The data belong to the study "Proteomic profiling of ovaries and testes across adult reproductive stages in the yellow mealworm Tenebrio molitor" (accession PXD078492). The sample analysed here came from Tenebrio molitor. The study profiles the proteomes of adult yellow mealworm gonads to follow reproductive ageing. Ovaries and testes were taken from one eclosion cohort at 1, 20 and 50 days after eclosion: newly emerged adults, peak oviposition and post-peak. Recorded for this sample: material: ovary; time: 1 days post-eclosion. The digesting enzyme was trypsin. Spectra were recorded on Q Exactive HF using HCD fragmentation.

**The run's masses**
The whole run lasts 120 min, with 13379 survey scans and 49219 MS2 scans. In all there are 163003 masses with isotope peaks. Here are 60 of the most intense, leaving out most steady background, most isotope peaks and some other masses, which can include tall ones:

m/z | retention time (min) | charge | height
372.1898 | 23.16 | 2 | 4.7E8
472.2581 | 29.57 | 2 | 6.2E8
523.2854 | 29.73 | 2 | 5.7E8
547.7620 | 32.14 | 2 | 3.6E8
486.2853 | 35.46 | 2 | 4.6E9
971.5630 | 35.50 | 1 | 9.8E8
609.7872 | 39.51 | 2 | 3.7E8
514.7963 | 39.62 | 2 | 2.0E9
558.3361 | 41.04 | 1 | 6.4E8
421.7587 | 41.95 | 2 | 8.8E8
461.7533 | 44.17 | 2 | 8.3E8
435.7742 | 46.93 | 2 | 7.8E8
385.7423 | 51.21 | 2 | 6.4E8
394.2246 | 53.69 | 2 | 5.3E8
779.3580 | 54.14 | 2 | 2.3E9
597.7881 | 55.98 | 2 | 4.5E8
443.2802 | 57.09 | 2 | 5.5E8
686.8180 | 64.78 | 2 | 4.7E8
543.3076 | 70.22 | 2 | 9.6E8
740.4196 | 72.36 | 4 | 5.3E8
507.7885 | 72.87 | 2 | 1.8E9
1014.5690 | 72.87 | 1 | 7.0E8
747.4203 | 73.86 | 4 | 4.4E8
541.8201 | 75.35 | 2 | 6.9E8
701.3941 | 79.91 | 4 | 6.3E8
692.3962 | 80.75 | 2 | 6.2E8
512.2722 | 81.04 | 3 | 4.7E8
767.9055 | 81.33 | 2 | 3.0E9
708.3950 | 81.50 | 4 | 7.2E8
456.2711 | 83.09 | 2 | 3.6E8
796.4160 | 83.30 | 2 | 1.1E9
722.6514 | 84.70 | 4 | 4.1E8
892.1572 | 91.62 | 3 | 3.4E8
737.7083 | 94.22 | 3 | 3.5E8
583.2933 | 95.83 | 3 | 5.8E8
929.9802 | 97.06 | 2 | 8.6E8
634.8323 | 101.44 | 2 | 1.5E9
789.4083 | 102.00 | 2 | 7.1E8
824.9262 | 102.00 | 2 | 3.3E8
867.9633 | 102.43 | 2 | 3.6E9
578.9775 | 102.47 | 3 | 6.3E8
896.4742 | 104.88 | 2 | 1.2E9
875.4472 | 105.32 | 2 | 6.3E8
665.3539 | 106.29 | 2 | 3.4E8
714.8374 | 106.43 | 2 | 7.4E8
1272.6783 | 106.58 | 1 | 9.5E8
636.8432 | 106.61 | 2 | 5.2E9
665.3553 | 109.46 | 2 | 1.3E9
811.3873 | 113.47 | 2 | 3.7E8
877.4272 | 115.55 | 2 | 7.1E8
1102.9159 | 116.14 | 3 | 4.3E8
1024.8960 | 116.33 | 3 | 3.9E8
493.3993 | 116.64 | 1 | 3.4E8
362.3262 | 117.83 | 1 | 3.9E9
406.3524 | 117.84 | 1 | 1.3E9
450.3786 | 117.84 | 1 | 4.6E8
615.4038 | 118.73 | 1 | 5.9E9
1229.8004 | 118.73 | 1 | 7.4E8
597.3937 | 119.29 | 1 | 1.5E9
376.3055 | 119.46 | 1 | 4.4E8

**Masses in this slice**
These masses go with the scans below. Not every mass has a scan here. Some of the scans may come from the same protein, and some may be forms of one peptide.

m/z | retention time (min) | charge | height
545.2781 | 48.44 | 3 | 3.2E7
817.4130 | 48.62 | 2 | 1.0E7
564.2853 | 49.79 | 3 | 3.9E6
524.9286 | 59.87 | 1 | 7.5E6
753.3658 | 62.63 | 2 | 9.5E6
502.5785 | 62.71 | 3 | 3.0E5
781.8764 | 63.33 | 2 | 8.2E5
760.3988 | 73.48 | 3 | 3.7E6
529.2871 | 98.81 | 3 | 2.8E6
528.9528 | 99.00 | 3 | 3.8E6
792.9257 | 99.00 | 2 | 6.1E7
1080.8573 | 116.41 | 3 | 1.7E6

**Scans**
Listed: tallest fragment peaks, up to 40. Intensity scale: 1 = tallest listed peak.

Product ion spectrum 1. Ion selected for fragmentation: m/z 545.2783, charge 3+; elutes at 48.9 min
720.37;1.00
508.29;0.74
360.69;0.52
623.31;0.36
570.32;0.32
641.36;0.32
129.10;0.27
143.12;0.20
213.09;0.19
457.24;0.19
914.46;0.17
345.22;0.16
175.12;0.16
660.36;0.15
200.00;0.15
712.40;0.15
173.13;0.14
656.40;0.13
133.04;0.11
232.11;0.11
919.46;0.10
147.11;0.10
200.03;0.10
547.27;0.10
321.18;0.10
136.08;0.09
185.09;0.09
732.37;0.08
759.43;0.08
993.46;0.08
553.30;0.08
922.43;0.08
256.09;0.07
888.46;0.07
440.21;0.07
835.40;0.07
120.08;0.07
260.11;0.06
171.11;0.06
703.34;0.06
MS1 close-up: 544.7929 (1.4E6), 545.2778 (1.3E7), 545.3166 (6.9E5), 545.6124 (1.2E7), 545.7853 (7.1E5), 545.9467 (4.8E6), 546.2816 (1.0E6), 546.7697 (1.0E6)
Best match: KAEQLAASDPDYGLR
Match probability: 0.99
From: Catalase core domain-containing protein (GEV33_012579, A0A8J6H8U8)
What each peak is:
136.08 → imm Y
143.12 → int. GL-CO
171.11 → int. GL
175.12 → y(1)
185.09 → int. DP-CO
213.09 → int. DP
321.18 → b(6)++
345.22 → y(3)
360.69 → y(6)++
440.21 → b(4)-NH3
457.24 → b(4)
508.29 → y(4)
553.30 → b(5)-NH3
570.32 → b(5)
623.31 → y(5)
641.36 → b(6)
703.34 → y(6)-NH3
712.40 → b(7)
720.37 → y(6)
835.40 → y(7)
914.46 → b(9)
922.43 → y(8)
993.46 → y(9)

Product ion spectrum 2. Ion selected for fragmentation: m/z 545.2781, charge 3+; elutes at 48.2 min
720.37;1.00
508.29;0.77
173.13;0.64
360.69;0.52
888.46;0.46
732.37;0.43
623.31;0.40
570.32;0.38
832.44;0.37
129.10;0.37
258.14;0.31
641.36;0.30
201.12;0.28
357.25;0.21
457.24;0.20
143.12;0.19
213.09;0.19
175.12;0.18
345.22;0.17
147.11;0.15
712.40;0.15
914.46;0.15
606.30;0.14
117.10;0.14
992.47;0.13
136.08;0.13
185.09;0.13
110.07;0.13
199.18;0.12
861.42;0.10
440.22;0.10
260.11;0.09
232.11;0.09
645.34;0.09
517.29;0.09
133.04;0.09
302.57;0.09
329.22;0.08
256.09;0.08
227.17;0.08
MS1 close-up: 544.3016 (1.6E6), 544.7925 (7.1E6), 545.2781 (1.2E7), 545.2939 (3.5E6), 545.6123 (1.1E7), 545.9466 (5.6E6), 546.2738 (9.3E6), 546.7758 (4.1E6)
The same precursor as scan 1. Recurring here: scan 1's b(7), b(9), y(1), y(3), y(4), y(5), y(6) and y(6)++.
Best match: KAEQLAASDPDYGLR
Match probability: 0.99
From: Catalase core domain-containing protein (GEV33_012579, A0A8J6H8U8)
What each peak is:
136.08 → imm Y
175.12 → y(1)
185.09 → int. DP-CO
213.09 → int. DP
345.22 → y(3)
360.69 → y(6)++
440.22 → b(4)-NH3
457.24 → b(4)
508.29 → y(4)
570.32 → b(5)
623.31 → y(5)
641.36 → b(6)
712.40 → b(7)
720.37 → y(6)
914.46 → b(9)

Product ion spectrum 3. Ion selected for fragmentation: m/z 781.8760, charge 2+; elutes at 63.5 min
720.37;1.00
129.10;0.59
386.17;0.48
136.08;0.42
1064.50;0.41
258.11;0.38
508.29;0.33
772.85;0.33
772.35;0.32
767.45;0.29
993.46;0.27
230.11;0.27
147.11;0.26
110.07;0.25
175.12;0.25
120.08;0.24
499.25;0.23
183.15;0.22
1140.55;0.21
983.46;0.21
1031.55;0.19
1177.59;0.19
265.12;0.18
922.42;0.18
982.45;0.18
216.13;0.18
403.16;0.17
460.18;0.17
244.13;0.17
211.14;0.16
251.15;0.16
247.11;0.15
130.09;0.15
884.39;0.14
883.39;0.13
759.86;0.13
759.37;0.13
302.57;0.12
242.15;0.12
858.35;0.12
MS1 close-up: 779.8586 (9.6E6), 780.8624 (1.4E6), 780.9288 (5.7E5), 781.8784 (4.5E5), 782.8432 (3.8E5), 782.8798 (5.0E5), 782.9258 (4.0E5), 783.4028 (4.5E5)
Against scan 2, the neutral mass is about 71.08 Da lighter. Shared peaks include scan 2's y(1), y(4) and y(6). Shifted by that mass: that scan's b(4) to 386.17 (b(3) here), b(5) to 499.25 (b(4) here).
Best match: [Carbamidomethyl]-AEQLAASDPDYGLR
Match probability: 0.70
Alternative assignments: AE[Carbamidomethyl]QLAASDPDYGLR (0.05)
From: Catalase core domain-containing protein (GEV33_012579, A0A8J6H8U8), if the peptide is right
What each peak is, assuming the first:
136.08 → imm Y
175.12 → y(1)
230.11 → a(2)
242.15 → int. QL
258.11 → b(2)
386.17 → b(3)
499.25 → b(4)
508.29 → y(4)
720.37 → y(6)
922.42 → y(8)
993.46 → y(9)
1064.50 → y(10)
1177.59 → y(11)

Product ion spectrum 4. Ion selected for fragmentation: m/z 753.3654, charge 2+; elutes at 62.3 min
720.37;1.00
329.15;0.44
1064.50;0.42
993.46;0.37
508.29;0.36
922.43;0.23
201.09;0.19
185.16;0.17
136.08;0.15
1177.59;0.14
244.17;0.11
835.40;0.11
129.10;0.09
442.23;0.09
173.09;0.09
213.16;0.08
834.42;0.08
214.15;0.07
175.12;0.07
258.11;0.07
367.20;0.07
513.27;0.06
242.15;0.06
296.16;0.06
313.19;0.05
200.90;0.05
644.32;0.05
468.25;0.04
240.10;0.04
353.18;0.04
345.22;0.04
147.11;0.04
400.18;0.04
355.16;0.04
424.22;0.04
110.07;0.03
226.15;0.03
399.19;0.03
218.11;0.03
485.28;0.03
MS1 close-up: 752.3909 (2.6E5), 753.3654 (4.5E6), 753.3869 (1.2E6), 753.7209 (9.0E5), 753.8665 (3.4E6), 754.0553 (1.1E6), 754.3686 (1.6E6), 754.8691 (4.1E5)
Compared with scan 2, the neutral mass is about 128.10 Da lighter. Recurring here: scan 2's y(1), y(3), y(4) and y(6). Moved by the same mass: scan 2's b(4) to 329.15 (b(3) here), b(5) to 442.23 (b(4) here), b(6) to 513.27 (b(5) here).
Best match: AEQLAASDPDYGLR
Match probability: 0.99
From: Catalase core domain-containing protein (GEV33_012579, A0A8J6H8U8)
What each peak is:
136.08 → imm Y
173.09 → a(2)
175.12 → y(1)
201.09 → b(2)
214.15 → int. QL-CO
240.10 → int. EQ-H2O
242.15 → int. QL
258.11 → int. EQ
313.19 → int. QLA
329.15 → b(3)
345.22 → y(3)
424.22 → b(4)-H2O
442.23 → b(4)
508.29 → y(4)
513.27 → b(5)
644.32 → y(12)-H2O++
720.37 → y(6)
835.40 → y(7)
922.43 → y(8)
993.46 → y(9)
1064.50 → y(10)
1177.59 → y(11)

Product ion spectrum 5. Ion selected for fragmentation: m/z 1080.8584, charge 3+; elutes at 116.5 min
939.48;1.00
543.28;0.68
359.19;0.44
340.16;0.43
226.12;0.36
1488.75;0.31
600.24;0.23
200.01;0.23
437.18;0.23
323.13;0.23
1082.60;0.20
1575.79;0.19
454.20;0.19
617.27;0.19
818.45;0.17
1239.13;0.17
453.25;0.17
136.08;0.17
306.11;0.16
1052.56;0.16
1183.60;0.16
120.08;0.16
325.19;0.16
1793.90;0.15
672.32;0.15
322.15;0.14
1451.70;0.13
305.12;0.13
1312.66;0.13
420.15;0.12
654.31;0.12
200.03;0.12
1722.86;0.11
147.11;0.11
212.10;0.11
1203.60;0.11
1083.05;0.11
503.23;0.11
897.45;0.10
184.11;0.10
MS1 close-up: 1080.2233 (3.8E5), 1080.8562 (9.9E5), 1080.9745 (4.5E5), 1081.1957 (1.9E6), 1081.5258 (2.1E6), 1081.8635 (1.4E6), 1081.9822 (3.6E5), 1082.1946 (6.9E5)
Best match: NPQNYFAEIEQIAFSPAHMIPGIEPSPDK
Match probability: 0.99
From: Catalase core domain-containing protein (GEV33_012579, A0A8J6H8U8)
What each peak is:
120.08 → imm F
136.08 → imm Y
147.11 → y(1)
184.11 → a(2)
212.10 → b(2)
226.12 → int. PQ
322.15 → b(3)-H2O
323.13 → b(3)-NH3
340.16 → b(3)
359.19 → y(3)
437.18 → b(4)-NH3
454.20 → b(4)
503.23 → int. PQNY
543.28 → y(5)
600.24 → b(5)-NH3
617.27 → b(5)
654.31 → y(6)-H2O
672.32 → y(6)
897.45 → y(17)++
939.48 → y(9)
1052.56 → y(10)
1183.60 → y(11)
1203.60 → y(22)++
1239.13 → y(23)++
1312.66 → y(24)++
1488.75 → y(14)
1575.79 → y(15)
1722.86 → y(16)
1793.90 → y(17)

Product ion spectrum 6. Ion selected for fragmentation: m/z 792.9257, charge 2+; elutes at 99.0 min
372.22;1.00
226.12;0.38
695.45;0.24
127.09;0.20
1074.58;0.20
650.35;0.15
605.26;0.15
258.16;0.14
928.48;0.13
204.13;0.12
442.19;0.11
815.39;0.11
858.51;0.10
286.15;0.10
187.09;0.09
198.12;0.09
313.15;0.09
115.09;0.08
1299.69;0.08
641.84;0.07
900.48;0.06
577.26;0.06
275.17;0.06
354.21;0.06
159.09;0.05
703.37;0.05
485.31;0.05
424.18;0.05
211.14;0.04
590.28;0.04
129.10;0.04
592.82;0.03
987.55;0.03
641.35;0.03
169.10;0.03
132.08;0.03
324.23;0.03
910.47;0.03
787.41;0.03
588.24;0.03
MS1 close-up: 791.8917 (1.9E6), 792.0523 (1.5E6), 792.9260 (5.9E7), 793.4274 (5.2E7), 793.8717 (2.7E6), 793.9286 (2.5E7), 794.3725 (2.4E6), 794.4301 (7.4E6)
Best match: VWPQSEYPLIPAGK
Match probability: 0.99
From: Catalase core domain-containing protein (GEV33_012579, A0A8J6H8U8)
What each peak is:
129.10 → y(1)-H2O
159.09 → imm W
169.10 → int. PA
198.12 → int. PQ-CO
204.13 → y(2)
211.14 → int. PL
226.12 → int. PQ
258.16 → a(2)
275.17 → y(3)
286.15 → b(2)
313.15 → int. PQS
324.23 → int. PLI
354.21 → y(4)-H2O
372.22 → y(4)
442.19 → int. PQSE
485.31 → y(5)
592.82 → y(11)-H2O++
605.26 → int. PQSEY
641.35 → y(12)-H2O++
641.84 → y(12)-NH3++
650.35 → y(12)++
695.45 → y(7)
858.51 → y(8)
987.55 → y(9)
1074.58 → y(10)
1299.69 → y(12)

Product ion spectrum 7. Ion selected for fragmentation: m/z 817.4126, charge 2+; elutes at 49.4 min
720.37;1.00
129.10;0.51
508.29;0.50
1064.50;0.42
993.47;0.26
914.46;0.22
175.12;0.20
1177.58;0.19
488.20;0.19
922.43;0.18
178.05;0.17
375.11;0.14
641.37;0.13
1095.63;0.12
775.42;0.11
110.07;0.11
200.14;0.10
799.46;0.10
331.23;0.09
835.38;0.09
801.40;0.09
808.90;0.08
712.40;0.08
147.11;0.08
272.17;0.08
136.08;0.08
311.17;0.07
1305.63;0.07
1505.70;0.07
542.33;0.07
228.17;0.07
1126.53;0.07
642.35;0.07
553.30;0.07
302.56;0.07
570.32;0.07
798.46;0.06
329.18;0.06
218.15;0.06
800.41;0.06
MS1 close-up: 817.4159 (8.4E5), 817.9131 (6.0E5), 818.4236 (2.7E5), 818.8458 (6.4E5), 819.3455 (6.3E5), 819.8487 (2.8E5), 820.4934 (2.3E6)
The same neutral mass as scan 2, at another charge. Recurring here: scan 2's b(5), b(6), b(7), b(9), y(1), y(4) and y(6).
Best match: KAEQLAASDPDYGLR
Match probability: 0.99
From: Catalase core domain-containing protein (GEV33_012579, A0A8J6H8U8)
What each peak is:
136.08 → imm Y
175.12 → y(1)
200.14 → b(2)
311.17 → b(3)-H2O
329.18 → b(3)
508.29 → y(4)
542.33 → a(5)
553.30 → b(5)-NH3
570.32 → b(5)
641.37 → b(6)
712.40 → b(7)
720.37 → y(6)
808.90 → p-NH3++
835.38 → y(7)
914.46 → b(9)
922.43 → y(8)
993.47 → y(9)
1064.50 → y(10)
1126.53 → b(11)
1177.58 → y(11)
1305.63 → y(12)
1505.70 → y(14)

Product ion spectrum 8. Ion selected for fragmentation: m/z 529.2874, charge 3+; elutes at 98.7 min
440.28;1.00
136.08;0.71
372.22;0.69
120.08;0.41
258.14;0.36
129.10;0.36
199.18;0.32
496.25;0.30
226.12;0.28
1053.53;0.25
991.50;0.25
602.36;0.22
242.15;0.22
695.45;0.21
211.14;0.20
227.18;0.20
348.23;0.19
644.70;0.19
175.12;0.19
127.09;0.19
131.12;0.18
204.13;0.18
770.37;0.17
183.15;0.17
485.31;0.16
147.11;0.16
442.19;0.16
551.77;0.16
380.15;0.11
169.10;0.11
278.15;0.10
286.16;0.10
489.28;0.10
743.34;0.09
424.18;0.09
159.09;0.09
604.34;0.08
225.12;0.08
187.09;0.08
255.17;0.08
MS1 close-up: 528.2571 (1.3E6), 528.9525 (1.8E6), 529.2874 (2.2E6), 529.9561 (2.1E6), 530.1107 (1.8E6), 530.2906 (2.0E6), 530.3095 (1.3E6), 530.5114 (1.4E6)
Best match: VWPQSEYPLIPAGK picked at isotope +1
Match probability: 0.90
From: Catalase core domain-containing protein (GEV33_012579, A0A8J6H8U8)
What each peak is:
129.10 → y(1)-H2O
136.08 → imm Y
147.11 → y(1)
159.09 → imm W
204.13 → y(2)
226.12 → int. PAG
258.14 → y(3)-NH3
286.16 → b(2)
348.23 → y(7)++
372.22 → y(4)
380.15 → int. SEY
442.19 → int. PQSE
485.31 → y(5)
695.45 → y(7)

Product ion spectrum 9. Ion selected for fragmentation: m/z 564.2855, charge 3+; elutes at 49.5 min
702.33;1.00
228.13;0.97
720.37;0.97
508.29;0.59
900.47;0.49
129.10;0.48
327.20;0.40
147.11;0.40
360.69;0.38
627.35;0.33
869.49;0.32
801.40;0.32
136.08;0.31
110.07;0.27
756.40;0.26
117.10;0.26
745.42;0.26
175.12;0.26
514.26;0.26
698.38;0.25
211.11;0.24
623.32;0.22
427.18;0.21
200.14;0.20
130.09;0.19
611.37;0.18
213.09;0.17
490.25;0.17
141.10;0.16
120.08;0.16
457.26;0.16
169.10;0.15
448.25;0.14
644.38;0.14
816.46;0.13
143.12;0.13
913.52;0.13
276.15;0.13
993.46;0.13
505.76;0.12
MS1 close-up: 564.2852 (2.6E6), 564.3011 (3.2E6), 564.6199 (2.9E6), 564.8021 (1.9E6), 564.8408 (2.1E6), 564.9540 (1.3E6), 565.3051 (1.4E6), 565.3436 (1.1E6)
Against scan 1, this peptide measures about 57.02 Da heavier. Recurring here: scan 1's y(1), y(4), y(5), y(6), y(6)++ and y(9). Moved by the same mass: scan 1's b(4) to 514.26, b(5) to 627.35, b(6) to 698.38.
Best match: KAE[Carbamidomethyl]QLAASDPDYGLR
Match probability: 0.65
Alternative assignments: [Carbamidomethyl]-KAEQLAASDPDYGLR (0.05)
From: Catalase core domain-containing protein (GEV33_012579, A0A8J6H8U8), if the peptide is right
What each peak is, assuming the first:
136.08 → imm Y
175.12 → y(1)
200.14 → b(2)
213.09 → int. DP
360.69 → y(6)++
508.29 → y(4)
514.26 → b(4)
623.32 → y(5)
627.35 → b(5)
698.38 → b(6)
702.33 → b(13)++
720.37 → y(6)
993.46 → y(9)

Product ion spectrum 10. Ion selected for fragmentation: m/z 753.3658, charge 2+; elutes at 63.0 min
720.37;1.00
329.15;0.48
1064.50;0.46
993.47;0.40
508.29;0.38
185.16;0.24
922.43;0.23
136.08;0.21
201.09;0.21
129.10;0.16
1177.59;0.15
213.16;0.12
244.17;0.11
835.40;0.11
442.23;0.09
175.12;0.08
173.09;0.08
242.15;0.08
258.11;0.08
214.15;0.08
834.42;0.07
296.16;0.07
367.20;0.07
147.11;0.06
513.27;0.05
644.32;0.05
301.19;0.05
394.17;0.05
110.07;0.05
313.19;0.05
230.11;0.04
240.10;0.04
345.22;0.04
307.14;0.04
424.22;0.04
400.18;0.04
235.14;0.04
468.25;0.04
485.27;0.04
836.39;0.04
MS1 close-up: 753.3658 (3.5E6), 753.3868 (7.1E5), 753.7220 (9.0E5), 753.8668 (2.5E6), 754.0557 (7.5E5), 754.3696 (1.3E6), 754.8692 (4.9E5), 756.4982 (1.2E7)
The same precursor as scan 4. Shared peaks include that scan's y(3), y(4), y(6), y(7), y(8), y(9), y(10) and y(11).
Best match: AEQLAASDPDYGLR
Match probability: 0.99
From: Catalase core domain-containing protein (GEV33_012579, A0A8J6H8U8)
What each peak is:
136.08 → imm Y
173.09 → a(2)
175.12 → y(1)
201.09 → b(2)
214.15 → int. QL-CO
230.11 → int. AAS
240.10 → int. EQ-H2O
242.15 → int. QL
258.11 → int. EQ
313.19 → int. QLA
329.15 → b(3)
345.22 → y(3)
424.22 → b(4)-H2O
442.23 → b(4)
485.27 → a(5)
508.29 → y(4)
513.27 → b(5)
644.32 → y(12)-H2O++
720.37 → y(6)
835.40 → y(7)
922.43 → y(8)
993.47 → y(9)
1064.50 → y(10)
1177.59 → y(11)

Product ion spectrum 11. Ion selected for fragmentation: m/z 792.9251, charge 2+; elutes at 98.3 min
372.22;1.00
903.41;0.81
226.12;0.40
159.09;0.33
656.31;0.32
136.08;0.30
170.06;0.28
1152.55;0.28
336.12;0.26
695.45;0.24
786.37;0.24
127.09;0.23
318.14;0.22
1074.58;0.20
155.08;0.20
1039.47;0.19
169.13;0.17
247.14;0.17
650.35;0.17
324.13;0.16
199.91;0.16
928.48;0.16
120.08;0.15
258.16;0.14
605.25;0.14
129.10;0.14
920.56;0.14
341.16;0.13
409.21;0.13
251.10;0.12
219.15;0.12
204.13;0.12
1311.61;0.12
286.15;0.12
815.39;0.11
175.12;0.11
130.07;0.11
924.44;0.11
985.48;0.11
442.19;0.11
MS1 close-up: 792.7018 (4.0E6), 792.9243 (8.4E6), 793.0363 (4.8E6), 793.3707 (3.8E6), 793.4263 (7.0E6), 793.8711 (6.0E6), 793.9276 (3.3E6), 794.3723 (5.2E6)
The same precursor as scan 6. Shared peaks include scan 6's b(2), y(2), y(4), y(7), y(10) and y(12)++.
Best match: VWPQSEYPLIPAGK
Match probability: 0.90
From: Catalase core domain-containing protein (GEV33_012579, A0A8J6H8U8)
What each peak is:
129.10 → y(1)-H2O
136.08 → imm Y
159.09 → imm W
204.13 → y(2)
226.12 → int. PAG
258.16 → a(2)
286.15 → b(2)
372.22 → y(4)
442.19 → int. PQSE
605.25 → int. PQSEY
650.35 → y(12)++
695.45 → y(7)
1074.58 → y(10)
Another precursor seems to contribute: DYGVLDEESGVTFR, charge 2, m/z 793.87; its peaks: y(1) 175.12, b(3) 336.12, y(8) 924.44, y(9) 1039.47, y(10) 1152.55

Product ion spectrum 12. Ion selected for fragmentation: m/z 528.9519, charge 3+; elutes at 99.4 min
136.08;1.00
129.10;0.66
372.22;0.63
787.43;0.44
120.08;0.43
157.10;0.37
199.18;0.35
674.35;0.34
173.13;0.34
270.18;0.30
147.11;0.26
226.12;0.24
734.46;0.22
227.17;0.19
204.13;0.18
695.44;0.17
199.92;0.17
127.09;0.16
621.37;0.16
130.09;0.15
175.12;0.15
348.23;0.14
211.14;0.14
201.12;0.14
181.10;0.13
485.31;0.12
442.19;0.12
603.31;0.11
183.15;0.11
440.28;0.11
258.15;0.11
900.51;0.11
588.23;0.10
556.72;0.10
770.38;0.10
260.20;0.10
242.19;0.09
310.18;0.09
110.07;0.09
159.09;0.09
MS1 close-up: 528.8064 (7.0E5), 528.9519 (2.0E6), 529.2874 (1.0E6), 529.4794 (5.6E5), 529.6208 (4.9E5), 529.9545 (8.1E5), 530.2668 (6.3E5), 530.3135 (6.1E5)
The same neutral mass as scan 11, at another charge. The peaks in common include scan 11's y(2), y(4) and y(7).
Best match: VWPQSEYPLIPAGK
Match probability: 0.90
From: Catalase core domain-containing protein (GEV33_012579, A0A8J6H8U8)
What each peak is:
129.10 → y(1)-H2O
130.09 → y(1)-NH3
136.08 → imm Y
147.11 → y(1)
159.09 → imm W
204.13 → y(2)
226.12 → int. PAG
258.15 → y(3)-NH3
348.23 → y(7)++
372.22 → y(4)
442.19 → int. PQSE
485.31 → y(5)
695.44 → y(7)

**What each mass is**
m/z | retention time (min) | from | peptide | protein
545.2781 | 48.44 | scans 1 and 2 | KAEQLAASDPDYGLR | Catalase core domain-containing protein (A0A8J6H8U8)
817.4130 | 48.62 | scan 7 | KAEQLAASDPDYGLR | Catalase core domain-containing protein (A0A8J6H8U8)
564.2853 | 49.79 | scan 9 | KAE[Carbamidomethyl]QLAASDPDYGLR (uncertain) | Catalase core domain-containing protein (A0A8J6H8U8), if the peptide is right
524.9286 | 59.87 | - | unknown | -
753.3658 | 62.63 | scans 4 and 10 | AEQLAASDPDYGLR | Catalase core domain-containing protein (A0A8J6H8U8)
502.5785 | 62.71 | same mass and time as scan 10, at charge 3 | AEQLAASDPDYGLR | Catalase core domain-containing protein (A0A8J6H8U8)
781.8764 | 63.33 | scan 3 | [Carbamidomethyl]-AEQLAASDPDYGLR (uncertain) | Catalase core domain-containing protein (A0A8J6H8U8), if the peptide is right
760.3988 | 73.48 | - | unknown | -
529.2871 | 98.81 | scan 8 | VWPQSEYPLIPAGK picked at isotope +1 | Catalase core domain-containing protein (A0A8J6H8U8)
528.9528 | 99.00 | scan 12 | VWPQSEYPLIPAGK | Catalase core domain-containing protein (A0A8J6H8U8)
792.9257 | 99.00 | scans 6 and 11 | VWPQSEYPLIPAGK | Catalase core domain-containing protein (A0A8J6H8U8)
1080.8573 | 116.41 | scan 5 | NPQNYFAEIEQIAFSPAHMIPGIEPSPDK | Catalase core domain-containing protein (A0A8J6H8U8)

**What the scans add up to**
- Scans 1, 2, 4, 5, 6, 7, 8, 10, 11 and 12: 4 peptides of Catalase core domain-containing protein (GEV33_012579, A0A8J6H8U8). These scans cover residues 245-259, 298-311 and 317-345 of its 380 residues. Scans 3 and 9 may belong here too.